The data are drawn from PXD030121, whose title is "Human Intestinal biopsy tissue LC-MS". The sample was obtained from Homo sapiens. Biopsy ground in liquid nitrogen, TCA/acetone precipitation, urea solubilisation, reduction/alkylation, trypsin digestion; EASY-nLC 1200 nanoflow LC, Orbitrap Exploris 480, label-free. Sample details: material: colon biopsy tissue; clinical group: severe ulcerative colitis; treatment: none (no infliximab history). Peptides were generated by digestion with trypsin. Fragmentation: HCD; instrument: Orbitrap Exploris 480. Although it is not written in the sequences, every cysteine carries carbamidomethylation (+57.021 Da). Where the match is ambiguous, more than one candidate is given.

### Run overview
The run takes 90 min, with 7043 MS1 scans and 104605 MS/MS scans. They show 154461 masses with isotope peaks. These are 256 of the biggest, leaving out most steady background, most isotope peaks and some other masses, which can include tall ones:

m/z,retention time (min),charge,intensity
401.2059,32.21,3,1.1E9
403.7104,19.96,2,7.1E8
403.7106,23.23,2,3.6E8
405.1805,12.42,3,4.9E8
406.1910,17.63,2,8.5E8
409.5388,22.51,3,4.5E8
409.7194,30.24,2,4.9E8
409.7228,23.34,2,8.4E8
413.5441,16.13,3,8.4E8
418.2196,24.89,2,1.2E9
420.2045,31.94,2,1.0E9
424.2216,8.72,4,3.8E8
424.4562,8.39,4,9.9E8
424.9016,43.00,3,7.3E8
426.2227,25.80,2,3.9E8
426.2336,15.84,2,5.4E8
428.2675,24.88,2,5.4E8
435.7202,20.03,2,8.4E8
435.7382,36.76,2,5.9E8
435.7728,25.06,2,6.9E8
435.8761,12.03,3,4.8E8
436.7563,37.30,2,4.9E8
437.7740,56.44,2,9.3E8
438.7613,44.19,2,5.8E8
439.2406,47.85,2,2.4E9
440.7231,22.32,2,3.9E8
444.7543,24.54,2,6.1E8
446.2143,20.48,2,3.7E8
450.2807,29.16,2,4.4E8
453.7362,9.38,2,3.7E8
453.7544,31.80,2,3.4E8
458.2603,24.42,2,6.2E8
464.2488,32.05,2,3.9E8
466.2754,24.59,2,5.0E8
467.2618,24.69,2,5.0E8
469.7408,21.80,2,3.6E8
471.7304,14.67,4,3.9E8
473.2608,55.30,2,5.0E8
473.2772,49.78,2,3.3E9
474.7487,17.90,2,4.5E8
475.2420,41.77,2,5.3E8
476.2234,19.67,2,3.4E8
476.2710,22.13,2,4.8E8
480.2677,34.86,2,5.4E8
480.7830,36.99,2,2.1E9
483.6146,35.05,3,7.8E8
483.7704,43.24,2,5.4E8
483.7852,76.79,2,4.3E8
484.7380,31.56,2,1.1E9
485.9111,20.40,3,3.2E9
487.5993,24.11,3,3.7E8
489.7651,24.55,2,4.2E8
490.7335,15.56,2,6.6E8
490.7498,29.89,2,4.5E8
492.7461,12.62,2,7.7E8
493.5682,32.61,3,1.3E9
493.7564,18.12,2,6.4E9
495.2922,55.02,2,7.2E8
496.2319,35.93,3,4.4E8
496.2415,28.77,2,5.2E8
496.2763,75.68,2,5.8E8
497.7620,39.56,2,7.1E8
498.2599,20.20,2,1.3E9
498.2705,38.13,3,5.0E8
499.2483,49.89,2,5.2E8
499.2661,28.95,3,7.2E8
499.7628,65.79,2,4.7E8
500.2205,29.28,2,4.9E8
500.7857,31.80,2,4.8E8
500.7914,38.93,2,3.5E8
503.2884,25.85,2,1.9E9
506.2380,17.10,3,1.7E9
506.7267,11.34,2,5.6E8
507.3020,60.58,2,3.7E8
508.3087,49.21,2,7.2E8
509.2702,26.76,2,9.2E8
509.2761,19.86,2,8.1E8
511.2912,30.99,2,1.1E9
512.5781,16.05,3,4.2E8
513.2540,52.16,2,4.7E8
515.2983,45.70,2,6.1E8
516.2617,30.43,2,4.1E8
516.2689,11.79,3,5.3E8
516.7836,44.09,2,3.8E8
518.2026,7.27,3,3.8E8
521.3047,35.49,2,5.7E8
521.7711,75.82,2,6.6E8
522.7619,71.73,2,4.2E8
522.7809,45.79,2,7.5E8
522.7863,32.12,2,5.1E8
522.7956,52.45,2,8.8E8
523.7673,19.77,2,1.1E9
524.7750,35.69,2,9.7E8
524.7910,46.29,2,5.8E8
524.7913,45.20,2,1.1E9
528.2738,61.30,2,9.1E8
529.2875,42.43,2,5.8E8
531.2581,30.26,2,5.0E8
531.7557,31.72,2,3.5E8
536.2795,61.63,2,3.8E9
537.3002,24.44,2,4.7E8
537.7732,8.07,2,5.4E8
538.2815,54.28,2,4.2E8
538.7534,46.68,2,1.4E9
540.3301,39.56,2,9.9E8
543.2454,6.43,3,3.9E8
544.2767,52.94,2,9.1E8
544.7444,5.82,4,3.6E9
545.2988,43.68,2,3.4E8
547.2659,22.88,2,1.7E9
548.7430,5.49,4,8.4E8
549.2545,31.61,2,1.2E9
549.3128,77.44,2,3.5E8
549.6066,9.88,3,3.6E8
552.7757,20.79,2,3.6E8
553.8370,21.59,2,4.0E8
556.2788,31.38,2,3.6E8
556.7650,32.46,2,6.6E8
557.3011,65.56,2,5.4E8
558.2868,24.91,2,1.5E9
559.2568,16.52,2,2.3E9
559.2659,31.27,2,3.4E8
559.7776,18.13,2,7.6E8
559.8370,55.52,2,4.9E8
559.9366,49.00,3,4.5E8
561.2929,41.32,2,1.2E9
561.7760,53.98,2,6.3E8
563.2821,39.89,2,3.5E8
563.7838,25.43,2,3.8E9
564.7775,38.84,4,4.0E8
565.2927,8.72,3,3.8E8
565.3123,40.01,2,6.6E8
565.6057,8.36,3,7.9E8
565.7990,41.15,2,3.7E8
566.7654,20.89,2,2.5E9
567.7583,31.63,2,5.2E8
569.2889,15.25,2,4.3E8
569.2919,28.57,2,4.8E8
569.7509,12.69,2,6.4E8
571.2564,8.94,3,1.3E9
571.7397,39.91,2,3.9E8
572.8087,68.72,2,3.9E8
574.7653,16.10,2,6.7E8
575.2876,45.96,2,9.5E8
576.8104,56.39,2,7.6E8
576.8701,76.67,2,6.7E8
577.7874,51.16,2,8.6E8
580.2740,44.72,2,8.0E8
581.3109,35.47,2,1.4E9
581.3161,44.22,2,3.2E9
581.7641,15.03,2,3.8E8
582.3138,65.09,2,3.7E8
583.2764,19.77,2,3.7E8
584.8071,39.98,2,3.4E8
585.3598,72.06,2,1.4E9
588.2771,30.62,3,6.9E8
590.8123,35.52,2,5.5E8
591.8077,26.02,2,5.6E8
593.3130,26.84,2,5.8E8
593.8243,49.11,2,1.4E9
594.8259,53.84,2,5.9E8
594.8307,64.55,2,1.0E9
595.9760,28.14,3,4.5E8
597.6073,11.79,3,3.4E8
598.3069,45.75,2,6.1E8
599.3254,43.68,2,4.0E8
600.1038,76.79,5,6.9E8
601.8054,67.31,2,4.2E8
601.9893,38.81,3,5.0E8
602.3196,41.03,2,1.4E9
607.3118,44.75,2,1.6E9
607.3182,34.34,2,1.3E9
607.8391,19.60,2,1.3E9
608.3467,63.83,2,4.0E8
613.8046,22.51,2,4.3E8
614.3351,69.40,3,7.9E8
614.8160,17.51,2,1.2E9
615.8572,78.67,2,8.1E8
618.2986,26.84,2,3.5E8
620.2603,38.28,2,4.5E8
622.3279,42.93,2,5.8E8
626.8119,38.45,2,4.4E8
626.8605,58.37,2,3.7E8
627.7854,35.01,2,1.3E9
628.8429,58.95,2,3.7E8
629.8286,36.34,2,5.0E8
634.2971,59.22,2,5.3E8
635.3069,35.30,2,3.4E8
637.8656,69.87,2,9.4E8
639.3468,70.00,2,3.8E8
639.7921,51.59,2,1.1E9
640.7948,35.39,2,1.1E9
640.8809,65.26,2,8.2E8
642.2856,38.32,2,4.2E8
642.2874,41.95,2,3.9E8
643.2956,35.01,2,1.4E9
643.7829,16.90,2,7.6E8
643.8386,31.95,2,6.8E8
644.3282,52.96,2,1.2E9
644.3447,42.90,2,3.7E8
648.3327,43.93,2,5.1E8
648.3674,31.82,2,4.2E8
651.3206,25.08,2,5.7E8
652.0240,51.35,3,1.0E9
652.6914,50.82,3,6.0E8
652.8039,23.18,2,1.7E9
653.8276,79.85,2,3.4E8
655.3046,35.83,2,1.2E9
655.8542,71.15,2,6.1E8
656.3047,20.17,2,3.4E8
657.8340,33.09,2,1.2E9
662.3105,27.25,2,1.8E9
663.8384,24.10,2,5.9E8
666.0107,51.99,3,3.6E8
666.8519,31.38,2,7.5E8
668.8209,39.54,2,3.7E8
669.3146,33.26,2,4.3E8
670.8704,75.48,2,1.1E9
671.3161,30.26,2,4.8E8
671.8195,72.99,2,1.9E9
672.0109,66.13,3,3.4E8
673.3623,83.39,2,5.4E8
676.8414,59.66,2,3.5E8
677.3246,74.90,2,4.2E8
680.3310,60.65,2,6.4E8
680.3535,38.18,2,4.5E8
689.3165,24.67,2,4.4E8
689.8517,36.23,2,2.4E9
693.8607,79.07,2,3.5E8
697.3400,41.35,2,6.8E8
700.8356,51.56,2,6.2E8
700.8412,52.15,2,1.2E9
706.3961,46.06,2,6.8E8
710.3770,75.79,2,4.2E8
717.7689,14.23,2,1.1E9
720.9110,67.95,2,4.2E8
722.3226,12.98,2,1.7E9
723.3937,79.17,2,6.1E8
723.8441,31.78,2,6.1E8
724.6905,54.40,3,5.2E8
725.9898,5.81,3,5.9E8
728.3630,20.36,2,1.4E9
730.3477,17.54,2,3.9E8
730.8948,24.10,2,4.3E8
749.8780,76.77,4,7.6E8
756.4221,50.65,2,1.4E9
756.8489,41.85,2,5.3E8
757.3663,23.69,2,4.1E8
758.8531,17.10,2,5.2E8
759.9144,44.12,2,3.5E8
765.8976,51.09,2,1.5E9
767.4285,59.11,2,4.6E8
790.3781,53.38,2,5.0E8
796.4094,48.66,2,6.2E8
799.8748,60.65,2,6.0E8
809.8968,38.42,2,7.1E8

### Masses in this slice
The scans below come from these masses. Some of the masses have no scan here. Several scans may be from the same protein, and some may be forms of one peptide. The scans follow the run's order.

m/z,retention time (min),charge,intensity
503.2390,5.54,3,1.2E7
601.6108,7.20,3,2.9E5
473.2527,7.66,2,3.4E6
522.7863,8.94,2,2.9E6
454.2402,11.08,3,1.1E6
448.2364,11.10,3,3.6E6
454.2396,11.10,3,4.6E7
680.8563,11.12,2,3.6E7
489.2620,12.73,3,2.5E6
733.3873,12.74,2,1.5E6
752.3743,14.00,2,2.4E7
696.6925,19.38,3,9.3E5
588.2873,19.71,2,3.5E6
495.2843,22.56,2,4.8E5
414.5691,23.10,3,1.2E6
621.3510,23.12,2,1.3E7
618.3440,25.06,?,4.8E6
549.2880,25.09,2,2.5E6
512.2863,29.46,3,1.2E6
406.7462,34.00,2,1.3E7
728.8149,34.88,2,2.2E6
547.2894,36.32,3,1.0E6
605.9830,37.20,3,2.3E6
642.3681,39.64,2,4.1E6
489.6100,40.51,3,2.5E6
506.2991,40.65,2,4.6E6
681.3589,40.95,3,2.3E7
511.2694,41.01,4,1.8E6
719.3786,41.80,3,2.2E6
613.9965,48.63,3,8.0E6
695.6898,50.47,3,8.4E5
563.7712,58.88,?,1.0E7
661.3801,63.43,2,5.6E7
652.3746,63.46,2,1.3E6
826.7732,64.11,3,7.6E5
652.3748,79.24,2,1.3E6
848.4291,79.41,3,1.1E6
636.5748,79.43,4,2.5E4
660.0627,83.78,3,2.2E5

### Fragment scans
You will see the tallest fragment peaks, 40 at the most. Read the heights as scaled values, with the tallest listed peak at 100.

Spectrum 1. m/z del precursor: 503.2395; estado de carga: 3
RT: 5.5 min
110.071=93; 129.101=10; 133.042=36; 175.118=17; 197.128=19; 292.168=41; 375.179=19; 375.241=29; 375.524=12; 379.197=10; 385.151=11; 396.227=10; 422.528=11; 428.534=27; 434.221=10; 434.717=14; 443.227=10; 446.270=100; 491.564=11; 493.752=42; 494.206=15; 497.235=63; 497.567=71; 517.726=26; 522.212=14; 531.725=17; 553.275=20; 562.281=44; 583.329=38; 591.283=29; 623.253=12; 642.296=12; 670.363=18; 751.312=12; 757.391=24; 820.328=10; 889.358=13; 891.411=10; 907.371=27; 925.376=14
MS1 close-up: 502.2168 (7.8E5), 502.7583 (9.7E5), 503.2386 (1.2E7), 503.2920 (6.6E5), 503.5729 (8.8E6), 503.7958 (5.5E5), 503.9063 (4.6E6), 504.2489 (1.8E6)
Interpreted peaks: 175.12: y(1); 446.27: y(4); 583.33: y(5); 292.17: y(5)^2; 670.36: y(6); 757.39: y(7); 379.20: y(7)^2; 443.23: y(8)^2; 493.75: y(9)^2; 562.28: y(10)^2; 642.30: y(11)^2; 428.53: y(11)^3; 385.15: b(3); 522.21: b(4); 623.25: b(5); 751.31: b(6); 925.38: b(8); 531.73: b(9)^2; 434.22: y(8)-H2O^2; 434.72: y(8)-NH3^2; 553.28: y(10)-H2O^2; 820.33: b(7)-H2O; 907.37: b(8)-H2O; 197.13: a(2); 497.24: prec-H2O^3; 497.57: prec-NH3^3; 110.07: imm(H); 133.04: imm(C(cam))
Putative peptide: (-18.01)-ELCHTQSSHASLR, likely
Source protein: Ribosome-binding protein 1 (RRBP1, Q9P2E9), if the peptide is right

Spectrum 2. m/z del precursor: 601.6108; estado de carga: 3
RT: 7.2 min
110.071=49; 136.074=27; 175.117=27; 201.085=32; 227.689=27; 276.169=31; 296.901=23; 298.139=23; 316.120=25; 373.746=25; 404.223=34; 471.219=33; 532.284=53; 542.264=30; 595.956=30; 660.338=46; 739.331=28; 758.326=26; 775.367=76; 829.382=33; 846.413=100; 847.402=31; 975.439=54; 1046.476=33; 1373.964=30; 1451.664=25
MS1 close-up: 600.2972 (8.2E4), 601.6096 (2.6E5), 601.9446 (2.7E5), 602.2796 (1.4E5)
Interpreted peaks: 175.12: y(1); 276.17: y(2); 404.22: y(3); 532.28: y(4); 660.34: y(5); 775.37: y(6); 846.41: y(7); 975.44: y(8); 1046.48: y(9); 471.22: b(4); 542.26: b(5); 829.38: y(7)-NH3; 739.33: b(7)-H2O; 201.09: internal-AE
Putative peptide: QDVQASQAEADQQQTR, confident
Source protein: Ribosome-binding protein 1 (RRBP1, Q9P2E9)

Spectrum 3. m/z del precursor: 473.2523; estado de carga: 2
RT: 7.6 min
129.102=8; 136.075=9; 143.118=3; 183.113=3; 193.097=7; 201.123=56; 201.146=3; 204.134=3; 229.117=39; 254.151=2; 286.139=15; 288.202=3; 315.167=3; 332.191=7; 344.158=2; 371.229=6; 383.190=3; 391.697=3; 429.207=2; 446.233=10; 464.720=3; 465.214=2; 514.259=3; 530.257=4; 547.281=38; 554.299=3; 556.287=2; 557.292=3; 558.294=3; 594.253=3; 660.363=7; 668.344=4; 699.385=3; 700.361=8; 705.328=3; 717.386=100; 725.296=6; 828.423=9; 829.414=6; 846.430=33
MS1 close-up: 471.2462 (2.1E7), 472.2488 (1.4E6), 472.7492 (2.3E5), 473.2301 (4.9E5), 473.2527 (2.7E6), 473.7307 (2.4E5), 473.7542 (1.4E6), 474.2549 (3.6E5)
Interpreted peaks: 204.13: y(2); 332.19: y(3); 446.23: y(4); 547.28: y(5); 660.36: y(6); 717.39: y(7); 846.43: y(8); 229.12: b(2); 286.14: b(3); 129.10: y(1)-H2O; 315.17: y(3)-NH3; 429.21: y(4)-NH3; 530.26: y(5)-NH3; 700.36: y(7)-NH3; 828.42: y(8)-H2O; 201.12: a(2)
Putative peptide: VEGITNQGK, confident
Source protein: Ribosome-binding protein 1 (RRBP1, Q9P2E9)

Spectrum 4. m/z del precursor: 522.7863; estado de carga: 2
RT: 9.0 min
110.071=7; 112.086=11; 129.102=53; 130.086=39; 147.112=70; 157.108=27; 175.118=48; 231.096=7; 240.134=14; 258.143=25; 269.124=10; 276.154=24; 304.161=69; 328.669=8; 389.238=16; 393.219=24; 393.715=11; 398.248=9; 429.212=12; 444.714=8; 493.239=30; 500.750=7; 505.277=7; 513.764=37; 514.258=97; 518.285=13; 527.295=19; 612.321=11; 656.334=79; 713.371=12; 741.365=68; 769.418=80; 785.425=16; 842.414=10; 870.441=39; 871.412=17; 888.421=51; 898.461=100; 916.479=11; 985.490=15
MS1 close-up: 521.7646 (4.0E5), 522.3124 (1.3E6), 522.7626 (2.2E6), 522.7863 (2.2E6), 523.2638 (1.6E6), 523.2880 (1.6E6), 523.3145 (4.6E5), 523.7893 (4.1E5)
Interpreted peaks: 147.11: y(1); 276.15: y(2); 389.24: y(3); 518.29: y(4); 398.25: b(3); 527.30: b(4); 656.33: b(5); 328.67: b(5)^2; 769.42: b(6); 898.46: b(7); 129.10: y(1)-H2O; 130.09: y(1)-NH3; 258.14: y(2)-H2O; 112.09: imm(R-NH3)
Putative peptide: RLQEELEK, confident
Source protein: Ribosome-binding protein 1 (RRBP1, Q9P2E9)

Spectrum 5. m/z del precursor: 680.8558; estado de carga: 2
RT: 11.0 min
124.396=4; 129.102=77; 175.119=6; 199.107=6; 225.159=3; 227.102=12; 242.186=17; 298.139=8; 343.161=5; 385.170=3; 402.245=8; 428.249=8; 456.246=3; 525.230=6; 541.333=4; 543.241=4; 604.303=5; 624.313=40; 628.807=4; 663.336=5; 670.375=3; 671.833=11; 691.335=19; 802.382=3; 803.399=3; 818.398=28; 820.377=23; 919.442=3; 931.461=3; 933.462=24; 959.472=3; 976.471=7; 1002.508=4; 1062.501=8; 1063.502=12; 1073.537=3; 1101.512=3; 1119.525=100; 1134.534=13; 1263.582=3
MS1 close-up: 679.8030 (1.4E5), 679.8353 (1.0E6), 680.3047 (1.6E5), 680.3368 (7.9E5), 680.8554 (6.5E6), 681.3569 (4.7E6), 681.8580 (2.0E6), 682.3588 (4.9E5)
Interpreted peaks: 175.12: y(1); 402.25: y(3); 604.30: y(5); 691.34: y(6); 820.38: y(7); 933.46: y(8); 1062.50: y(9); 1119.53: y(10); 624.31: y(11)^2; 242.19: b(2); 428.25: b(4); 541.33: b(5); 670.38: b(6); 959.47: b(9); 1101.51: y(10)-H2O; 225.16: b(2)-NH3; 343.16: internal-DQV
Putative peptide: LKGELESSDQVR, confident
Source protein: Ribosome-binding protein 1 (RRBP1, Q9P2E9)

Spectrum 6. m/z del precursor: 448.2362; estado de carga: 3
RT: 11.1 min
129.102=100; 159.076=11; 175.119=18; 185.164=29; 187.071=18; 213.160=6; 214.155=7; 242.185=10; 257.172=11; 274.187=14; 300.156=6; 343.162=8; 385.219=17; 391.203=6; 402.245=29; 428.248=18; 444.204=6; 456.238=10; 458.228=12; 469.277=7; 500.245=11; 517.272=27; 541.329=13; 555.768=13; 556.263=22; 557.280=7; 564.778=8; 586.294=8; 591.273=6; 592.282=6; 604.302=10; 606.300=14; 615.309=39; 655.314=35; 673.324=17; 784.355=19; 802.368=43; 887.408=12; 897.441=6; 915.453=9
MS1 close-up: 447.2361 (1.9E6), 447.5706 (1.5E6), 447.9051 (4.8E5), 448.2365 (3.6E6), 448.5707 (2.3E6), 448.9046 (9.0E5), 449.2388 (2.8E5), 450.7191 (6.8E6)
Relative to scan 5, this peptide measures about 18.01 Da lighter. The peaks in common include that scan's b(2), b(4), b(5), y(1), y(3) and y(5). Moved by the same mass, divided by the ion's charge: that scan's y(6) to 673.32, y(7) to 802.37, y(8) to 915.45, y(11)^2 to 615.31.
Interpreted peaks: 175.12: y(1); 274.19: y(2); 402.25: y(3); 517.27: y(4); 604.30: y(5); 673.32: y(6); 802.37: y(7); 915.45: y(8); 458.23: y(8)^2; 615.31: y(11)^2; 242.19: b(2); 428.25: b(4); 541.33: b(5); 385.22: y(3)-NH3; 500.25: y(4)-NH3; 586.29: y(5)-H2O; 655.31: y(6)-H2O; 784.36: y(7)-H2O; 897.44: y(8)-H2O; 606.30: y(11)-H2O^2; 159.08: internal-GE-CO; 187.07: internal-GE; 300.16: internal-GEL; 343.16: internal-DQV
Putative peptide: LKGELES(-18.01)SDQVR, likely; alternatively LKGELESS(-18.01)DQVR, unlikely
Source protein: Ribosome-binding protein 1 (RRBP1, Q9P2E9)

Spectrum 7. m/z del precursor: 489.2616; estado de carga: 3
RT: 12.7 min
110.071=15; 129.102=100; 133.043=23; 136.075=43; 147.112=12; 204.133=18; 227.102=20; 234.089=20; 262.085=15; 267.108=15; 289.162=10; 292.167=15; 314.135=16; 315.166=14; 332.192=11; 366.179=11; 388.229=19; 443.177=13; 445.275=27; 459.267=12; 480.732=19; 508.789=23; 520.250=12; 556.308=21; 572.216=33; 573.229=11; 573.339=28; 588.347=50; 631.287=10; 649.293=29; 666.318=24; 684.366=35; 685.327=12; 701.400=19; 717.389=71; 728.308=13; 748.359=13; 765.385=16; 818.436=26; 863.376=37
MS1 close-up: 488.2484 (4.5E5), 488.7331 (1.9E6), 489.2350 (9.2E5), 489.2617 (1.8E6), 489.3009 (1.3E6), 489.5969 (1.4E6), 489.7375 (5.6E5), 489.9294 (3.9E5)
Interpreted peaks: 147.11: y(1); 204.13: y(2); 332.19: y(3); 445.28: y(4); 573.34: y(5); 267.11: b(2); 366.18: b(3); 666.32: b(5); 765.39: b(6); 129.10: y(1)-H2O; 315.17: y(3)-NH3; 556.31: y(5)-NH3; 684.37: y(6)-NH3; 520.25: b(4)-NH3; 649.29: b(5)-NH3; 748.36: b(6)-NH3; 110.07: imm(H)
Putative peptide: EHVK(+43.01)EVQQLQGK, probable
Source protein: Ribosome-binding protein 1 (RRBP1, Q9P2E9)

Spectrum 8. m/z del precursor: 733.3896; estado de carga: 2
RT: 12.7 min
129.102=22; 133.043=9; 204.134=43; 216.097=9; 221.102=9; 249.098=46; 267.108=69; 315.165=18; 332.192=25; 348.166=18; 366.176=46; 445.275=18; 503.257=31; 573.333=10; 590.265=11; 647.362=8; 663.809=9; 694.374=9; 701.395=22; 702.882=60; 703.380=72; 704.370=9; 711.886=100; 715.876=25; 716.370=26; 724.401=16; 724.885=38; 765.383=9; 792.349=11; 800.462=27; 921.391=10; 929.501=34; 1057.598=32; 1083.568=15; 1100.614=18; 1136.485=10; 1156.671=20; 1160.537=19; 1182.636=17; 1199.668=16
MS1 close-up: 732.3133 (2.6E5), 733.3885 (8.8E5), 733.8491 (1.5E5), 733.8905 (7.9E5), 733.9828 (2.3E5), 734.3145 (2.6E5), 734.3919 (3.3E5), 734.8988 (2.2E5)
Same neutral mass as scan 7, in a different charge state and at about the same time. The peaks in common include that scan's b(2), b(3), b(6), y(2), y(3), y(4) and y(5).
Interpreted peaks: 204.13: y(2); 332.19: y(3); 445.28: y(4); 573.33: y(5); 701.40: y(6); 800.46: y(7); 929.50: y(8); 1100.61: y(9); 1199.67: y(10); 267.11: b(2); 366.18: b(3); 765.38: b(6); 129.10: y(1)-H2O; 315.17: y(3)-NH3; 1083.57: y(9)-NH3; 1182.64: y(10)-NH3; 249.10: b(2)-H2O; 348.17: b(3)-H2O
Putative peptide: EHVK(+43.01)EVQQLQGK, probable
Source protein: Ribosome-binding protein 1 (RRBP1, Q9P2E9)

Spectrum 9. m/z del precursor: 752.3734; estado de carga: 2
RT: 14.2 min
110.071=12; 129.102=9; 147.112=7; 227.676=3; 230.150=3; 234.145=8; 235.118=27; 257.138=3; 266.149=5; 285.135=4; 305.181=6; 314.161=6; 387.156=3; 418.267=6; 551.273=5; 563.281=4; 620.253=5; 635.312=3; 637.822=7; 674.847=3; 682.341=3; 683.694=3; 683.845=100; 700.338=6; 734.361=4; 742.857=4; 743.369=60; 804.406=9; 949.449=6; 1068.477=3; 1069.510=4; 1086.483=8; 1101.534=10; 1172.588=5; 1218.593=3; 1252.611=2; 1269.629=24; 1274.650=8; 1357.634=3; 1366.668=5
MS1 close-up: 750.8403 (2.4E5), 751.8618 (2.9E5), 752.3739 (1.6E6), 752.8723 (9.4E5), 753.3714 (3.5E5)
Interpreted peaks: 147.11: y(1); 234.15: y(2); 305.18: y(3); 418.27: y(4); 804.41: y(8); 1101.53: y(11); 551.27: y(11)^2; 1269.63: y(13); 635.31: y(13)^2; 683.85: y(14)^2; 235.12: b(2); 700.34: b(7); 1086.48: b(11); 1357.63: b(14); 129.10: y(1)-H2O; 314.16: b(3)-H2O; 1068.48: b(11)-H2O; 743.37: prec-H2O^2; 266.15: internal-PPA; 563.28: internal-PPAPAE; 110.07: imm(H)
Putative peptide: HPPAPAEPSSDLASK, confident
Source protein: Ribosome-binding protein 1 (RRBP1, Q9P2E9)

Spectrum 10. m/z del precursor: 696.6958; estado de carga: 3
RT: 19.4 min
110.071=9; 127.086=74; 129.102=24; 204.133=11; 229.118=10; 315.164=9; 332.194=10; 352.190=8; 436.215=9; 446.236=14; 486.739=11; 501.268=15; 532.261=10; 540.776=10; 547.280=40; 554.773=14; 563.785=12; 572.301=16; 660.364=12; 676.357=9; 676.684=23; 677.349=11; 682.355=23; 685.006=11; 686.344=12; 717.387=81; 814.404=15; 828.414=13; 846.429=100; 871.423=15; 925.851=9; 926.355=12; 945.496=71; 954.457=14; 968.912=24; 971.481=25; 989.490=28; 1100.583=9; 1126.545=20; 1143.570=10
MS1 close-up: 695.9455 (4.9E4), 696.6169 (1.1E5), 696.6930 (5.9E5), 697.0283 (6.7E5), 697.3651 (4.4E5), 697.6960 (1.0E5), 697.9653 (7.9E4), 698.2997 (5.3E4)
Against scan 3, the neutral mass is about 1142.58 Da heavier. Recurring here: that scan's y(2), y(3), y(4), y(5), y(6), y(7) and y(8).
Interpreted peaks: 204.13: y(2); 332.19: y(3); 446.24: y(4); 547.28: y(5); 660.36: y(6); 717.39: y(7); 846.43: y(8); 945.50: y(9); 315.16: b(3); 501.27: b(5); 572.30: b(6); 686.34: b(7); 814.40: b(8); 871.42: b(9); 436.22: b(9)^2; 486.74: b(10)^2; 1143.57: b(11); 971.48: b(19)^2; 129.10: y(1)-H2O; 828.41: y(8)-H2O; 954.46: b(10)-H2O; 1126.55: b(11)-NH3; 229.12: internal-VE
Putative peptide: KADSVANQGTK(+43.01)VEGITNQGK, probable
Source protein: Ribosome-binding protein 1 (RRBP1, Q9P2E9)

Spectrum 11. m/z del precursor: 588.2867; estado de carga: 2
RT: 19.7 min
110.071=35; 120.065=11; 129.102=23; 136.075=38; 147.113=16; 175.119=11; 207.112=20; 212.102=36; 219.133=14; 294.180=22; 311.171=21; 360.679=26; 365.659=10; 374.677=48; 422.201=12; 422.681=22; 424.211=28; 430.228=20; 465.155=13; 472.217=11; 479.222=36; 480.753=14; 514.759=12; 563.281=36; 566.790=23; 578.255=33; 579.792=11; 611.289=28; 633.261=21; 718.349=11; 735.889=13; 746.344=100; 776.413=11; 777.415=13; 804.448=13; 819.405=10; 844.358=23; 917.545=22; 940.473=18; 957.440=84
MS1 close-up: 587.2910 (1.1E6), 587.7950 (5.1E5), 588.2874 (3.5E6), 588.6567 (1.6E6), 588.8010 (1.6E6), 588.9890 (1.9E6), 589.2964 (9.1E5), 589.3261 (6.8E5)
Interpreted peaks: 120.07: y(1); 219.13: y(2); 430.23: y(4); 578.26: b(5); 746.34: b(7); 422.20: b(8)^2; 957.44: b(9); 479.22: b(9)^2; 718.35: a(7); 311.17: internal-PNV; 633.26: internal-PDHDPA; 110.07: imm(H)
Putative peptide: IPDHDPAPNVT, confident
Source protein: Ribosome-binding protein 1 (RRBP1, Q9P2E9)

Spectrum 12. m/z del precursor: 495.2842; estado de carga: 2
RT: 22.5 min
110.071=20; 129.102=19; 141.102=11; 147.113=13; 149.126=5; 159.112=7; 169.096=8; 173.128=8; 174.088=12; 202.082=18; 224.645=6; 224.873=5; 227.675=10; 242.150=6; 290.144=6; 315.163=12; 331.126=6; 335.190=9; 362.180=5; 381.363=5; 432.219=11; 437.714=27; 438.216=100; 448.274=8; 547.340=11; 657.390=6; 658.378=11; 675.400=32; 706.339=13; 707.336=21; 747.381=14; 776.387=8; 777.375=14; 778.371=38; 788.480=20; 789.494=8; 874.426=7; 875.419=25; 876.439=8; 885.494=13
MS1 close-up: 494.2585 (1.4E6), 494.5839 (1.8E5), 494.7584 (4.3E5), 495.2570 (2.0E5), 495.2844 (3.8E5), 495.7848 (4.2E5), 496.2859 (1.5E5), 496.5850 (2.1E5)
Interpreted peaks: 147.11: y(1); 335.19: y(3); 448.27: y(4); 224.65: y(4)^2; 547.34: y(5); 675.40: y(6); 788.48: y(7); 202.08: b(2); 315.16: b(3); 129.10: y(1)-H2O; 657.39: y(6)-H2O; 658.38: y(6)-NH3; 174.09: a(2)
Putative peptide: NSIQVLTSK, confident
Source protein: Ribosome-binding protein 1 (RRBP1, Q9P2E9)

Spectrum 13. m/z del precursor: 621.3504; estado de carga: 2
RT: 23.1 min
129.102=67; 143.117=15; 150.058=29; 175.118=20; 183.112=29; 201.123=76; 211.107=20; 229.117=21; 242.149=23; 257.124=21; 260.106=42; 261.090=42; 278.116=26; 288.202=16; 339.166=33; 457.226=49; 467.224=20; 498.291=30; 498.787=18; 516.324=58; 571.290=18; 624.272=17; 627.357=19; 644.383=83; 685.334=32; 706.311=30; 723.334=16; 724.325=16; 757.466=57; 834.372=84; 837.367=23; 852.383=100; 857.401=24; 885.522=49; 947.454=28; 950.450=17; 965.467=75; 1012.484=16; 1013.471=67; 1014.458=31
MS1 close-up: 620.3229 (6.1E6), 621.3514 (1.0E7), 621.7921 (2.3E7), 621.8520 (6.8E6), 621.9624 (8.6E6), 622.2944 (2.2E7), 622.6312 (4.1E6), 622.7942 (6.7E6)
Interpreted peaks: 175.12: y(1); 288.20: y(2); 516.32: y(4); 644.38: y(5); 757.47: y(6); 885.52: y(7); 229.12: b(2); 627.36: y(5)-NH3; 211.11: b(2)-H2O; 339.17: b(3)-H2O; 467.22: b(4)-H2O; 201.12: a(2)
Putative peptide: EVQQLQGK(+43.01)IR, probable
Source protein: Ribosome-binding protein 1 (RRBP1, Q9P2E9)

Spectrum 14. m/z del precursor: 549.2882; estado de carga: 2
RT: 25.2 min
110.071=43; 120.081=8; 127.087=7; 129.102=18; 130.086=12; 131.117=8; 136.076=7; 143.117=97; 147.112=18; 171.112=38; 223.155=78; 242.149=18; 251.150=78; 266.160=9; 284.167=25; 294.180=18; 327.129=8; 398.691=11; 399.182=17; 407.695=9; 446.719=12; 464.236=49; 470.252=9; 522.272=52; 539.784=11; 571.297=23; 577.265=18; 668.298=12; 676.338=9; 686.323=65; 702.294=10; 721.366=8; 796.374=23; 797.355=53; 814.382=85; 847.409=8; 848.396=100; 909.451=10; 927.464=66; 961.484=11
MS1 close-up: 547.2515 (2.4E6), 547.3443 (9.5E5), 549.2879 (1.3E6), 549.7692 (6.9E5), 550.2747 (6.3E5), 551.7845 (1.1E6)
Interpreted peaks: 147.11: y(1); 470.25: y(3); 571.30: y(4); 686.32: y(5); 814.38: y(6); 407.70: y(6)^2; 927.46: y(7); 464.24: y(7)^2; 171.11: b(2); 129.10: y(1)-H2O; 130.09: y(1)-NH3; 266.16: y(2)-H2O; 796.37: y(6)-H2O; 797.36: y(6)-NH3; 398.69: y(6)-H2O^2; 399.18: y(6)-NH3^2; 909.45: y(7)-H2O; 143.12: a(2); 242.15: internal-IQ; 110.07: imm(H)
Putative peptide: GIIQDTWHK, confident
Source protein: Ribosome-binding protein 1 (RRBP1, Q9P2E9)

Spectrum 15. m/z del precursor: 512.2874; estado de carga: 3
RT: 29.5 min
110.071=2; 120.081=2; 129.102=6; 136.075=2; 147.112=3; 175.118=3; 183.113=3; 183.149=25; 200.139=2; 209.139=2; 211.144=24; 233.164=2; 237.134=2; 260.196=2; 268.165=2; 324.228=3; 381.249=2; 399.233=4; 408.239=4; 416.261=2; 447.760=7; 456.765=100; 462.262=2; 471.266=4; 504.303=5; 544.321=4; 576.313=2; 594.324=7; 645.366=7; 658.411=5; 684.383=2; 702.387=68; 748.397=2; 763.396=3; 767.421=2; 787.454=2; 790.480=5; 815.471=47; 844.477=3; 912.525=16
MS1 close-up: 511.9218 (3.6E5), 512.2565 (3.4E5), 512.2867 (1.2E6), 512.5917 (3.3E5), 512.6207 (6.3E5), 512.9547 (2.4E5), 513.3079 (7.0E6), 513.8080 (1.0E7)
Interpreted peaks: 147.11: y(1); 260.20: y(2); 658.41: y(6); 787.45: y(7); 844.48: y(8); 471.27: y(9)^2; 594.32: b(6); 748.40: b(8); 129.10: y(1)-H2O; 462.26: y(9)-H2O^2; 576.31: b(6)-H2O; 183.11: a(2)
Putative peptide: (-18.01)-EVAKPSPGEGEVLLK, unlikely
Source protein: Quinone oxidoreductase PIG3 (TP53I3, Q53FA7), if the peptide is right

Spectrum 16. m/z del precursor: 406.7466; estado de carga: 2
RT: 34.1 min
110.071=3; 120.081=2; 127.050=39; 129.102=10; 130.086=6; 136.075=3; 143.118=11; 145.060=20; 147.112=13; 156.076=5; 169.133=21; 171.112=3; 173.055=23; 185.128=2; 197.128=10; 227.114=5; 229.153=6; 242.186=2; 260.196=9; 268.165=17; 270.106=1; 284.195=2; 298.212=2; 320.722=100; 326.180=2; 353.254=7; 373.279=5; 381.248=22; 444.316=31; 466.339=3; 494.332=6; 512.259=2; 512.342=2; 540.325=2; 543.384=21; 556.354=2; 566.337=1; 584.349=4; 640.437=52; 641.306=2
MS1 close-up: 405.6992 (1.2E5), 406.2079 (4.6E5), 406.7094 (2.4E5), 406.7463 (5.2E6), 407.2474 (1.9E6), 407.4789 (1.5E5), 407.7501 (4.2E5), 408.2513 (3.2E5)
Interpreted peaks: 147.11: y(1); 260.20: y(2); 373.28: y(3); 444.32: y(4); 543.38: y(5); 640.44: y(6); 320.72: y(6)^2; 173.06: b(2); 270.11: b(3); 129.10: y(1)-H2O; 130.09: y(1)-NH3; 242.19: y(2)-H2O; 145.06: a(2); 143.12: internal-VA-CO; 169.13: internal-PV-CO; 171.11: internal-VA; 185.13: internal-AI; 197.13: internal-PV; 268.17: internal-PVA; 284.20: internal-VAI; 298.21: internal-AIL; 381.25: internal-PVAI; 494.33: internal-PVAIL
Putative peptide: GDPVAILK, confident
Source protein: Ribosome-binding protein 1 (RRBP1, Q9P2E9)

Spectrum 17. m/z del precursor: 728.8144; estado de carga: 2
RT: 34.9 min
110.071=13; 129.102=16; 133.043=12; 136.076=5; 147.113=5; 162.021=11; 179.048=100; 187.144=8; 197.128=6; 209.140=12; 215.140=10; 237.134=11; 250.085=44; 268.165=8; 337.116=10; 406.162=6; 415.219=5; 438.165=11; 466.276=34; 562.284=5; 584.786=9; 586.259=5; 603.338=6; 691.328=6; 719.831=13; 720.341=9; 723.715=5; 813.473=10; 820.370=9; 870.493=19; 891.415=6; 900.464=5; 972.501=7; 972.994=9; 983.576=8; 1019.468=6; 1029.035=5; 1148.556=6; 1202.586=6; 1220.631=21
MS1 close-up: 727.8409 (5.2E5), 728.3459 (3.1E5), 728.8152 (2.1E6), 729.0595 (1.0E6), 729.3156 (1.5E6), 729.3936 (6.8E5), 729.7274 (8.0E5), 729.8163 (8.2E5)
Interpreted peaks: 179.05: y(1); 250.09: y(2); 337.12: y(3); 438.17: y(4); 215.14: b(2); 415.22: b(4); 562.28: b(5); 691.33: b(6); 820.37: b(7); 891.42: b(8); 1019.47: b(9); 197.13: b(2)-H2O; 268.17: b(3)-H2O; 187.14: a(2); 406.16: internal-EFE; 133.04: imm(C(cam))
Putative peptide: LTAEFEEAQTSAC, confident
Source protein: Ribosome-binding protein 1 (RRBP1, Q9P2E9)

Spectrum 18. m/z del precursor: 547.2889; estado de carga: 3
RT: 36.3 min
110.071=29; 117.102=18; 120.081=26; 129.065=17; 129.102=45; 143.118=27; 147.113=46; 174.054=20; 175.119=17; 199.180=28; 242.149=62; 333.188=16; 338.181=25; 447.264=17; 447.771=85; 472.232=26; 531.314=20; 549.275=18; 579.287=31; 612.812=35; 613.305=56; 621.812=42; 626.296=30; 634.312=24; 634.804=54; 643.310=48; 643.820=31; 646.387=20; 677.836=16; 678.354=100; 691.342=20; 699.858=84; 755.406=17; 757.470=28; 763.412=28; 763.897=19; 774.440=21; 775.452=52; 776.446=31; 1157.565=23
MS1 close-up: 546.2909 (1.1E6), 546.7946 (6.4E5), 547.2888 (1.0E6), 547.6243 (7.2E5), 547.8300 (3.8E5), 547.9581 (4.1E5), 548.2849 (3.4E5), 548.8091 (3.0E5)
Interpreted peaks: 147.11: y(1); 755.41: y(6); 1157.57: y(9); 579.29: y(9)^2; 643.31: y(10)^2; 699.86: y(11)^2; 129.07: b(2); 242.15: b(3); 129.10: y(1)-H2O; 634.31: y(10)-H2O^2; 634.80: y(10)-NH3^2; 691.34: y(11)-NH3^2; 110.07: imm(H)
Putative peptide: AGIIQDTWHK(+43.01)ATQK, likely
Source protein: Ribosome-binding protein 1 (RRBP1, Q9P2E9), if the peptide is right

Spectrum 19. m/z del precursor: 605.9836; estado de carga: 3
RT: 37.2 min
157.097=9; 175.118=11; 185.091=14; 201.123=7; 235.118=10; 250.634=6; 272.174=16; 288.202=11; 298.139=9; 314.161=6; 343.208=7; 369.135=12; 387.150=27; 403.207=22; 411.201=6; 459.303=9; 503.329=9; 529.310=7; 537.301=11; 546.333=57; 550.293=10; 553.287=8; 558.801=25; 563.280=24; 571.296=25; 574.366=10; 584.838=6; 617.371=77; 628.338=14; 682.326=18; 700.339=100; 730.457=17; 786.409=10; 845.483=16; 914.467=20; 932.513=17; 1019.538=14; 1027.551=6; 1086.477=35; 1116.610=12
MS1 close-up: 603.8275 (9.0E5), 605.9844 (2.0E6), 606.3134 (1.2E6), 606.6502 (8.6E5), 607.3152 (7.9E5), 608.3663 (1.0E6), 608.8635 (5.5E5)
Against scan 9, the neutral mass is about 312.20 Da heavier. The peaks in common include that scan's b(2), b(7) and b(11). Shifted by that mass: scan 9's y(1) to 459.30 (y(3) here), y(2) to 546.33 (y(4) here), y(3) to 617.37 (y(5) here), y(4) to 730.46 (y(6) here).
Interpreted peaks: 175.12: y(1); 288.20: y(2); 459.30: y(3); 546.33: y(4); 617.37: y(5); 730.46: y(6); 845.48: y(7); 932.51: y(8); 1019.54: y(9); 558.80: y(10)^2; 235.12: b(2); 403.21: b(4); 250.63: b(5)^2; 571.30: b(6); 700.34: b(7); 1086.48: b(11); 529.31: y(4)-NH3; 550.29: y(10)-NH3^2; 314.16: b(3)-H2O; 553.29: b(6)-H2O; 682.33: b(7)-H2O; 157.10: internal-PS-CO; 185.09: internal-PS; 298.14: internal-PAE; 387.15: internal-PSSD; 563.28: internal-PPAPAE
Putative peptide: HPPAPAEPSSDLASK(+43.01)LR, probable
Source protein: Ribosome-binding protein 1 (RRBP1, Q9P2E9)

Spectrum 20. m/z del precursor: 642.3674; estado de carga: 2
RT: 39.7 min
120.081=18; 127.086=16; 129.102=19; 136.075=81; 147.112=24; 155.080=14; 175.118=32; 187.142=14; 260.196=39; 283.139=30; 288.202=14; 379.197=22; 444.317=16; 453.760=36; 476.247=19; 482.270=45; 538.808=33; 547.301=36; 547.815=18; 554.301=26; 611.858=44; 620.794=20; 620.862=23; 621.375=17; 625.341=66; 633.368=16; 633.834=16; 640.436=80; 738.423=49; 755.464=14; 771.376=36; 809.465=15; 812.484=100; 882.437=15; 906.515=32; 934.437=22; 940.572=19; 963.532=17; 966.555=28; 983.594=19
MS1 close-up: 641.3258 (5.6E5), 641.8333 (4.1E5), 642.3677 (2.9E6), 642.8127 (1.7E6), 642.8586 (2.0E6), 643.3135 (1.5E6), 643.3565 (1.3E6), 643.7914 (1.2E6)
Compared with scan 16, the neutral mass is about 471.24 Da heavier. The peaks in common include scan 16's y(1), y(2), y(4) and y(6).
Interpreted peaks: 147.11: y(1); 260.20: y(2); 444.32: y(4); 640.44: y(6); 755.46: y(7); 812.48: y(8); 129.10: y(1)-H2O; 966.56: y(9)-NH3; 547.82: y(10)-NH3^2; 155.08: b(2)-H2O; 283.14: b(3)-H2O; 633.37: prec-H2O^2
Putative peptide: ATQK(+43.01)GDPVAILK, probable
Source protein: Ribosome-binding protein 1 (RRBP1, Q9P2E9)

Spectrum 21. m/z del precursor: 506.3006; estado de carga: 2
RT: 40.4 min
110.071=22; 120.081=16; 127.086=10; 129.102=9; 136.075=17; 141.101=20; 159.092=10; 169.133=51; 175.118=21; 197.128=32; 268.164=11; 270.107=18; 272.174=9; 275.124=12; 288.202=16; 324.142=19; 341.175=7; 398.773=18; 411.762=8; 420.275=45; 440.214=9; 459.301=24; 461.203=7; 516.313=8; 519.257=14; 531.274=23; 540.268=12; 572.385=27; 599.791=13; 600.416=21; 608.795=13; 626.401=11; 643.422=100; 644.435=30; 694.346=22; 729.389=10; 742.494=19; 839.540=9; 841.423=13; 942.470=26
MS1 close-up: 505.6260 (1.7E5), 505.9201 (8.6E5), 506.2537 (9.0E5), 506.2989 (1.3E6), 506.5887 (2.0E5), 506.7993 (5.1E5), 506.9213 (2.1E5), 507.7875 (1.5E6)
Against scan 16, this peptide measures about 199.11 Da heavier. The peaks in common include that scan's b(3). Shifted by that mass: scan 16's y(2) to 459.30 (y(3) here), y(3) to 572.39 (y(4) here), y(4) to 643.42 (y(5) here), y(5) to 742.49 (y(6) here), y(6) to 839.54 (y(7) here).
Interpreted peaks: 175.12: y(1); 459.30: y(3); 572.39: y(4); 643.42: y(5); 742.49: y(6); 839.54: y(7); 420.28: y(7)^2; 270.11: b(3); 440.21: b(5); 626.40: y(5)-NH3; 411.76: y(7)-NH3^2; 268.16: internal-PVA
Putative peptide: GDPVAILK(+43.01)R, probable
Source protein: Ribosome-binding protein 1 (RRBP1, Q9P2E9)

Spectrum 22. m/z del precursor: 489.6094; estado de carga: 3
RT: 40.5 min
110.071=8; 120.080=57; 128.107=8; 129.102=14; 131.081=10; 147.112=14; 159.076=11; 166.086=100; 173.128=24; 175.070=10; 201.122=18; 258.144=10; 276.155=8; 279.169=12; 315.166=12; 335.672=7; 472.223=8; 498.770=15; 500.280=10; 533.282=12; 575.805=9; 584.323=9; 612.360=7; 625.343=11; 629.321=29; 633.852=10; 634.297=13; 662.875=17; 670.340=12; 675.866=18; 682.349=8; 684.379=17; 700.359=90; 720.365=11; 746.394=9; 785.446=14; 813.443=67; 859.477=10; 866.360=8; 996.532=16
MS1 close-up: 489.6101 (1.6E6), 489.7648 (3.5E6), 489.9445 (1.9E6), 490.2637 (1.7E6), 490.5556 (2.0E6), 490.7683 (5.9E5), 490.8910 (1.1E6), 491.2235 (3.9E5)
Interpreted peaks: 147.11: y(1); 276.16: y(2); 746.39: y(6); 859.48: y(7); 996.53: y(8); 498.77: y(8)^2; 584.32: y(9)^2; 633.85: y(10)^2; 684.38: y(11)^2; 201.12: b(2); 129.10: y(1)-H2O; 258.14: y(2)-H2O; 575.81: y(9)-NH3^2; 625.34: y(10)-NH3^2; 675.87: y(11)-NH3^2; 173.13: a(2); 110.07: imm(H)
Putative peptide: VTVK(+43.01)HLEEIVEK, probable
Source protein: Ribosome-binding protein 1 (RRBP1, Q9P2E9)

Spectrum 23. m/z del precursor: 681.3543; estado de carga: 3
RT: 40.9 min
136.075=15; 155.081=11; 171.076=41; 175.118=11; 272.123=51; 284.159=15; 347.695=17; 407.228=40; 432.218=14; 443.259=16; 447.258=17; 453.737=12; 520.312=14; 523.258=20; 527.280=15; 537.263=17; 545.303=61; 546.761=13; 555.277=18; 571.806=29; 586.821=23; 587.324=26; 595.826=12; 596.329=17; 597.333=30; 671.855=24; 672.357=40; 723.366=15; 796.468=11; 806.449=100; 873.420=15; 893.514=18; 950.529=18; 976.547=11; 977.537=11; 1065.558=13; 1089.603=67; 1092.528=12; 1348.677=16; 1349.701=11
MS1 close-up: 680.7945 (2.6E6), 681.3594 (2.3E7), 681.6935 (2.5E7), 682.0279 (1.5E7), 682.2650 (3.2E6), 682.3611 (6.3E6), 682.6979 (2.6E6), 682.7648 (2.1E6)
Interpreted peaks: 407.23: y(3); 520.31: y(4); 893.51: y(7); 447.26: y(7)^2; 950.53: y(8); 1065.56: y(9); 1348.68: y(12); 723.37: y(13)^2; 443.26: b(4); 597.33: b(6); 347.70: b(7)^2; 453.74: b(9)^2; 1092.53: b(11); 136.08: imm(Y)
Putative peptide: KKGEPGPPDADGPLYLPYK, confident
Source protein: Ribosome-binding protein 1 (RRBP1, Q9P2E9)

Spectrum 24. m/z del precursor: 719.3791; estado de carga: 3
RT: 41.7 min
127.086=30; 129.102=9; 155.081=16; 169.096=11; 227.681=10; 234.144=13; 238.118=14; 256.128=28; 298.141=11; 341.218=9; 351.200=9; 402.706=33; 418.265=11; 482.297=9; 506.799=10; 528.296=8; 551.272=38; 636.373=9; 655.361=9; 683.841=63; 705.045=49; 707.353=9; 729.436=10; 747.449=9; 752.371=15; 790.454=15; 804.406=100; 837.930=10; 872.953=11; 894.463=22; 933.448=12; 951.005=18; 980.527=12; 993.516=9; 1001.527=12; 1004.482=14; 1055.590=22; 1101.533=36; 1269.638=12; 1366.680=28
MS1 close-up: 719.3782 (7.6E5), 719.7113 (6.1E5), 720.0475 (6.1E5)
Against scan 9, this peptide measures about 652.38 Da heavier. Shared peaks include that scan's y(2), y(4), y(8), y(11), y(11)^2, y(13) and y(14)^2.
Interpreted peaks: 234.14: y(2); 418.27: y(4); 707.35: y(7); 804.41: y(8); 402.71: y(8)^2; 933.45: y(9); 1004.48: y(10); 1101.53: y(11); 551.27: y(11)^2; 1269.64: y(13); 1366.68: y(14); 683.84: y(14)^2; 752.37: y(15)^2; 837.93: y(16)^2; 894.46: y(17)^2; 951.01: y(18)^2; 1001.53: y(19)^2; 155.08: b(2); 256.13: b(3); 482.30: b(5); 790.45: b(7); 1055.59: b(10); 528.30: b(10)^2; 129.10: y(1)-H2O; 238.12: b(3)-H2O; 351.20: b(4)-H2O; 636.37: b(6)-NH3; 127.09: a(2); 169.10: internal-PA; 298.14: internal-PAE
Putative peptide: GPTLLK(+43.01)HPPAPAEPSSDLASK, probable
Source protein: Ribosome-binding protein 1 (RRBP1, Q9P2E9)

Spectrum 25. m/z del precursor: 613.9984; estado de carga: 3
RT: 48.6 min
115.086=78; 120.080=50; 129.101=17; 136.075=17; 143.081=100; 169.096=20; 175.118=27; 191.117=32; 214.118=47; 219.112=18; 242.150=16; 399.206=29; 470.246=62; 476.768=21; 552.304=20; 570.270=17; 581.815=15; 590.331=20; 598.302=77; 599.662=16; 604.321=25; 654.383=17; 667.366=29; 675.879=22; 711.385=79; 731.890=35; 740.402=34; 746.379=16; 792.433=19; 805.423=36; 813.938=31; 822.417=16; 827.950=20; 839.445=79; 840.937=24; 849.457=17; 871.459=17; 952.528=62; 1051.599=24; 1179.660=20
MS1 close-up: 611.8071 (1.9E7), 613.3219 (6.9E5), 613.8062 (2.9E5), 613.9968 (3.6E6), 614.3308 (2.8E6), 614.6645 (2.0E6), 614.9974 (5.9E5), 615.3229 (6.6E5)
Interpreted peaks: 175.12: y(1); 399.21: y(3); 470.25: y(4); 598.30: y(5); 711.39: y(6); 839.45: y(7); 952.53: y(8); 476.77: y(8)^2; 1051.60: y(9); 1179.66: y(10); 590.33: y(10)^2; 675.88: y(11)^2; 740.40: y(12)^2; 813.94: y(13)^2; 849.46: y(14)^2; 143.08: b(2); 214.12: b(3); 822.42: y(7)-NH3; 581.82: y(10)-NH3^2; 667.37: y(11)-NH3^2; 731.89: y(12)-NH3^2; 805.42: y(13)-NH3^2; 840.94: y(14)-NH3^2; 115.09: a(2); 191.12: internal-AF-CO; 219.11: internal-AF; 242.15: internal-LQ; 120.08: imm(F)
Putative peptide: AAAFEK(+43.01)QVLQLQASHR, probable
Source protein: Ribosome-binding protein 1 (RRBP1, Q9P2E9)

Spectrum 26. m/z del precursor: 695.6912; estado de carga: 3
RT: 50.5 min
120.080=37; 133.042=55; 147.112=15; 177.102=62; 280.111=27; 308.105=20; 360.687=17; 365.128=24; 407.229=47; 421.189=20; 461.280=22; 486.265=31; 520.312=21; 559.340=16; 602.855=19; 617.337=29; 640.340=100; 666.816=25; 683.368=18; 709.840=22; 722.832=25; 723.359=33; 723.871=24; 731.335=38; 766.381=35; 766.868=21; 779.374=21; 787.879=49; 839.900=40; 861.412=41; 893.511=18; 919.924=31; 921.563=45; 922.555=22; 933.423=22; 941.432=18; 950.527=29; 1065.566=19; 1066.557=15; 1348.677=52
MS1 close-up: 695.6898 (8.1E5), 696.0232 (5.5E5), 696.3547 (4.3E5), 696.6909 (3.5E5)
Compared with scan 23, this peptide measures about 43.01 Da heavier. The peaks in common include scan 23's y(3), y(4), y(7), y(8), y(9), y(12) and y(13)^2. Moved by the same mass: scan 23's b(4) to 486.27, b(6) to 640.34.
Interpreted peaks: 147.11: y(1); 407.23: y(3); 520.31: y(4); 683.37: y(5); 893.51: y(7); 950.53: y(8); 1065.57: y(9); 1348.68: y(12); 723.36: y(13)^2; 486.27: b(4); 640.34: b(6); 360.69: b(7)-NH3^2
Putative peptide: K(+43.01)KGEPGPPDADGPLYLPYK, possible; alternatively KK(+43.01)GEPGPPDADGPLYLPYK, unlikely
Source protein: Ribosome-binding protein 1 (RRBP1, Q9P2E9)

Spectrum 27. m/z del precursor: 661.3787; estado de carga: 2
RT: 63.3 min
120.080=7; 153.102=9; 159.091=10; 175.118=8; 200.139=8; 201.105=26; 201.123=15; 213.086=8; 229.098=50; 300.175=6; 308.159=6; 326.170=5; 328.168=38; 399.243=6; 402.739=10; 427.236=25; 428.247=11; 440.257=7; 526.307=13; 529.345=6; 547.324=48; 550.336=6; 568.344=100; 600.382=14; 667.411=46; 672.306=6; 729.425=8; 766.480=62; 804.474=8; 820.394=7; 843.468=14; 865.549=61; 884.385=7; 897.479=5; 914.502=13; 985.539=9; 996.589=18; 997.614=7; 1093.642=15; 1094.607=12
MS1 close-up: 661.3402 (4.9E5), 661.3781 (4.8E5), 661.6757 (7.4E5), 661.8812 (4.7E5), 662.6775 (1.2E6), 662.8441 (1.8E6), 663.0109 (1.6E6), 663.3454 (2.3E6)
Interpreted peaks: 568.34: y(6); 667.41: y(7); 766.48: y(8); 865.55: y(9); 996.59: y(10); 1093.64: y(11); 547.32: y(11)^2; 326.17: b(3); 200.14: y(2)-H2O; 308.16: b(3)-H2O; 201.12: a(2); 201.11: internal-PM-CO; 229.10: internal-PM; 328.17: internal-VPM; 427.24: internal-VPMV; 526.31: internal-PMVVV
Putative peptide: EVPMVVVPPVGAK, confident
Source protein: Ribosome-binding protein 1 (RRBP1, Q9P2E9)

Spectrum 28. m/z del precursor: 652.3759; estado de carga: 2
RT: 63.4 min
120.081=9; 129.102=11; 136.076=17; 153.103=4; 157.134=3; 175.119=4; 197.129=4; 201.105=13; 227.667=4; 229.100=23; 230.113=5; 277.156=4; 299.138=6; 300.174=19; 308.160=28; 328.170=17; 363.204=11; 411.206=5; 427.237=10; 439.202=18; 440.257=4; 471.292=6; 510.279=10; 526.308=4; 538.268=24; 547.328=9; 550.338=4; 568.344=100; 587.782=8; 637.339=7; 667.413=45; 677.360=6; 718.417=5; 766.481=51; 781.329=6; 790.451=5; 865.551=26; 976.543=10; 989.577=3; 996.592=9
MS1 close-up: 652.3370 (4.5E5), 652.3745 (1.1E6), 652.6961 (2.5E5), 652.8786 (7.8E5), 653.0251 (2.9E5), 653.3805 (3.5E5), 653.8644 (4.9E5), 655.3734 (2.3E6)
Compared with scan 27, this peptide measures about 18.01 Da lighter. The peaks in common include that scan's y(6), y(7), y(8), y(9), y(10) and y(11)^2. Shifted by that mass: that scan's b(3) to 308.16.
Interpreted peaks: 471.29: y(5); 568.34: y(6); 667.41: y(7); 766.48: y(8); 865.55: y(9); 996.59: y(10); 547.33: y(11)^2; 308.16: b(3); 439.20: b(4); 538.27: b(5); 637.34: b(6); 129.10: y(1)-H2O; 411.21: a(4); 197.13: internal-VP; 201.11: internal-PM-CO; 229.10: internal-PM; 328.17: internal-VPM; 427.24: internal-VPMV; 526.31: internal-PMVVV
Putative peptide: (-18.01)-EVPMVVVPPVGAK, likely
Source protein: Ribosome-binding protein 1 (RRBP1, Q9P2E9), if the peptide is right

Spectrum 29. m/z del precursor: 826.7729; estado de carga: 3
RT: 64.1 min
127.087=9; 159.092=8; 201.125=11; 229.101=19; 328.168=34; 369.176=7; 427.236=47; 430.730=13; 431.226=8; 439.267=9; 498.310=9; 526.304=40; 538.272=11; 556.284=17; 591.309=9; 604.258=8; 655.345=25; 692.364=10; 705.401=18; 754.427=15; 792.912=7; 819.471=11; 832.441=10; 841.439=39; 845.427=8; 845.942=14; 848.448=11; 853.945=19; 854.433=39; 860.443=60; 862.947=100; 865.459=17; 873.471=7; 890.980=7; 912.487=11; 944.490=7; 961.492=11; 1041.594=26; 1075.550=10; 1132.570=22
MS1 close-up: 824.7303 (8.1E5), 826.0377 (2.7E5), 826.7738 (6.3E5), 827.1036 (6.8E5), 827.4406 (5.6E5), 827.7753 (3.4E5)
Interpreted peaks: 591.31: y(6); 692.36: y(7); 860.44: y(9); 430.73: y(9)^2; 961.49: y(10); 1075.55: y(11); 538.27: y(11)^2; 1132.57: y(12); 862.95: y(18)^2; 912.49: y(19)^2; 556.28: b(5); 655.35: b(6); 754.43: b(7); 944.49: b(19)^2; 853.95: y(18)-H2O^2; 854.43: y(18)-NH3^2; 201.13: a(2); 229.10: internal-PM; 328.17: internal-VPM; 427.24: internal-VPMV; 526.30: internal-PMVVV
Putative peptide: EVPMVVVPPVGAK(+43.01)GNTPATGTTQGK, unlikely
Source protein: Ribosome-binding protein 1 (RRBP1, Q9P2E9), if the peptide is right

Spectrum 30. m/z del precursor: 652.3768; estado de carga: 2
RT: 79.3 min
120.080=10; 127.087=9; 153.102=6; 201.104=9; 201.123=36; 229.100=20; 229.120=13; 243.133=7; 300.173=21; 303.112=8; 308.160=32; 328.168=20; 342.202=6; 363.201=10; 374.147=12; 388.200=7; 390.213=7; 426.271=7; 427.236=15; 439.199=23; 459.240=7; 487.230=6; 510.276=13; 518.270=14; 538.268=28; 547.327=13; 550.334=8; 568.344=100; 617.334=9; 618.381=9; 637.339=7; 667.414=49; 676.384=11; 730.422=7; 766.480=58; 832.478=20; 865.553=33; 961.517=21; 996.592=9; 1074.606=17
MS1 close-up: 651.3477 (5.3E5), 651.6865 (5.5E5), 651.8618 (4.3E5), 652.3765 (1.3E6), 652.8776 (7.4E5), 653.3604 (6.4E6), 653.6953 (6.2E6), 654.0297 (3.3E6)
Compared with scan 27, this peptide measures about 18.00 Da lighter. Shared peaks include scan 27's y(6), y(7), y(8), y(9), y(10) and y(11)^2. Shifted by that mass: scan 27's b(3) to 308.16.
Interpreted peaks: 568.34: y(6); 667.41: y(7); 766.48: y(8); 865.55: y(9); 996.59: y(10); 547.33: y(11)^2; 308.16: b(3); 439.20: b(4); 538.27: b(5); 637.34: b(6); 201.12: y(2)-NH3; 510.28: a(5); 201.10: internal-PM-CO; 229.10: internal-PM; 328.17: internal-VPM; 427.24: internal-VPMV
Putative peptide: (-18.01)-EVPMVVVPPVGAK, likely
Source protein: Ribosome-binding protein 1 (RRBP1, Q9P2E9), if the peptide is right

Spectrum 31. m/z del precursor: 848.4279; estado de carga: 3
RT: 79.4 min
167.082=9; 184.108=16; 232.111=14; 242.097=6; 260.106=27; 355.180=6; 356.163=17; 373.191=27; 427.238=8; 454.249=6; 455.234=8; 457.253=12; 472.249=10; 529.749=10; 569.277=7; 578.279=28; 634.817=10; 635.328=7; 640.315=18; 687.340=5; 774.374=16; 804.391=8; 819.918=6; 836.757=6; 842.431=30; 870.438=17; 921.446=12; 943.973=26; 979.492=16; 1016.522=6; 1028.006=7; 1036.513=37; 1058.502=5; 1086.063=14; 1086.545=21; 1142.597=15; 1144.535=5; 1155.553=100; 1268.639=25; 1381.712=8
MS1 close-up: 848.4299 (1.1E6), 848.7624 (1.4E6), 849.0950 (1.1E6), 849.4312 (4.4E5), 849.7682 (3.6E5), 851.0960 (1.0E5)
Interpreted peaks: 457.25: y(4); 687.34: y(6); 774.37: y(7); 921.45: y(8); 1058.50: y(9); 529.75: y(9)^2; 1155.55: y(10); 578.28: y(10)^2; 1268.64: y(11); 634.82: y(11)^2; 1381.71: y(12); 819.92: y(14)^2; 870.44: y(15)^2; 943.97: y(16)^2; 1036.51: y(18)^2; 1142.60: y(20)^2; 260.11: b(2); 373.19: b(3); 979.49: b(17)^2; 1028.01: y(18)-NH3^2; 242.10: b(2)-H2O; 355.18: b(3)-H2O; 356.16: b(3)-NH3; 454.25: b(4)-H2O; 455.23: b(4)-NH3; 569.28: b(5)-NH3; 640.32: b(6)-NH3; 1144.54: b(10)-H2O; 232.11: a(2); 842.43: prec-H2O^3
Putative peptide: QMLVNAFTEQILPHFSTEGPQR, confident
Source protein: Quinone oxidoreductase PIG3 (TP53I3, Q53FA7)

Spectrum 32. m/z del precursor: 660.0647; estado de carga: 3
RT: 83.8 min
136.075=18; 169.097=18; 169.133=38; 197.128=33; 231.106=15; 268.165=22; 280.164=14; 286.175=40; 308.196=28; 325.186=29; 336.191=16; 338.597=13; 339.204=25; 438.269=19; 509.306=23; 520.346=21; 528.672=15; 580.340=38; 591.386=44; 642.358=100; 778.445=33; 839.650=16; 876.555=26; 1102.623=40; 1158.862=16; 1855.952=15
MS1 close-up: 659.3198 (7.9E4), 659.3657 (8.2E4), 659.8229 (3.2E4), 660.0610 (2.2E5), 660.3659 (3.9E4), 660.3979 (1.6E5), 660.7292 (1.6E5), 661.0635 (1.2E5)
Interpreted peaks: 286.18: y(3); 876.56: y(9); 169.10: b(2); 339.20: b(4); 509.31: b(6); 580.34: b(7); 778.45: b(9); 1102.62: b(12); 268.17: y(3)-H2O; 308.20: internal-PPI; 325.19: internal-PVQ; 438.27: internal-PAVAV; 520.35: internal-PPIIV; 591.39: internal-PPIIVA
Putative peptide: APAVAVAPTPVQPPIIVAPVA, probable
Source protein: Ribosome-binding protein 1 (RRBP1, Q9P2E9)

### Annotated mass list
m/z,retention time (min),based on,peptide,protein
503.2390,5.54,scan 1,(-18.01)-ELCHTQSSHASLR (uncertain),"RRBP1, if the peptide is right"
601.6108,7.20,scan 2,QDVQASQAEADQQQTR,RRBP1
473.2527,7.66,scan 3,VEGITNQGK,RRBP1
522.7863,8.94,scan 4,RLQEELEK,RRBP1
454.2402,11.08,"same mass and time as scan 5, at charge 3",LKGELESSDQVR,RRBP1
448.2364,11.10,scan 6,LKGELES(-18.01)SDQVR (site uncertain),RRBP1
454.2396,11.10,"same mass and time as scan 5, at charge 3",LKGELESSDQVR,RRBP1
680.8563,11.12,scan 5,LKGELESSDQVR,RRBP1
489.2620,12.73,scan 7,EHVK(+43.01)EVQQLQGK,RRBP1
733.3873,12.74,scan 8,EHVK(+43.01)EVQQLQGK,RRBP1
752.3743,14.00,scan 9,HPPAPAEPSSDLASK,RRBP1
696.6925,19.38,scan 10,KADSVANQGTK(+43.01)VEGITNQGK,RRBP1
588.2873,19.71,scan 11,IPDHDPAPNVT,RRBP1
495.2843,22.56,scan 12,NSIQVLTSK,RRBP1
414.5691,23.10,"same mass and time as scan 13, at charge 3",EVQQLQGK(+43.01)IR,RRBP1
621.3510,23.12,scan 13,EVQQLQGK(+43.01)IR,RRBP1
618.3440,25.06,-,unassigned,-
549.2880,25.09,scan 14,GIIQDTWHK,RRBP1
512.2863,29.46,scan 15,(-18.01)-EVAKPSPGEGEVLLK (only a guess),"TP53I3, if the peptide is right"
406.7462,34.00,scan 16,GDPVAILK,RRBP1
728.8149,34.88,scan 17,LTAEFEEAQTSAC,RRBP1
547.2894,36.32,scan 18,AGIIQDTWHK(+43.01)ATQK (uncertain),"RRBP1, if the peptide is right"
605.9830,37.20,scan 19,HPPAPAEPSSDLASK(+43.01)LR,RRBP1
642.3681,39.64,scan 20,ATQK(+43.01)GDPVAILK,RRBP1
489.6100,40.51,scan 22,VTVK(+43.01)HLEEIVEK,RRBP1
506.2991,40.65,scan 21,GDPVAILK(+43.01)R,RRBP1
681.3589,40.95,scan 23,KKGEPGPPDADGPLYLPYK,RRBP1
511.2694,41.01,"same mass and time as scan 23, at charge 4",KKGEPGPPDADGPLYLPYK,RRBP1
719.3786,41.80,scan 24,GPTLLK(+43.01)HPPAPAEPSSDLASK,RRBP1
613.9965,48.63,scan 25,AAAFEK(+43.01)QVLQLQASHR,RRBP1
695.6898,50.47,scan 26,K(+43.01)KGEPGPPDADGPLYLPYK (site uncertain),RRBP1
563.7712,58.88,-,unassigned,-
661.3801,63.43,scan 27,EVPMVVVPPVGAK,RRBP1
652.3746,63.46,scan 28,(-18.01)-EVPMVVVPPVGAK (uncertain),"RRBP1, if the peptide is right"
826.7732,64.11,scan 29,EVPMVVVPPVGAK(+43.01)GNTPATGTTQGK (only a guess),"RRBP1, if the peptide is right"
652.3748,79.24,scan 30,(-18.01)-EVPMVVVPPVGAK (uncertain),"RRBP1, if the peptide is right"
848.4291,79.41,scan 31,QMLVNAFTEQILPHFSTEGPQR,TP53I3
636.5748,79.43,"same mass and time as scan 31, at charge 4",QMLVNAFTEQILPHFSTEGPQR,TP53I3
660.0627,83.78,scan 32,APAVAVAPTPVQPPIIVAPVA,RRBP1

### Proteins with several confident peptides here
- Scans 2, 3, 4, 5, 6, 7, 8, 9, 10, 11, 12, 13, 14, 16, 17, 19, 20, 21, 22, 23, 24, 25, 26, 27 and 32: 22 peptides of Ribosome-binding protein 1 (RRBP1, Q9P2E9). These scans cover residues 83-93, 102-122, 158-166, 176-188, 549-568, 633-651, 679-700, 768-781, 859-874, 973-988, 1093-1115, 1172-1195 and 1311-1331 of its 1410 residues. Scans 1, 18, 28, 29 and 30 may belong here too.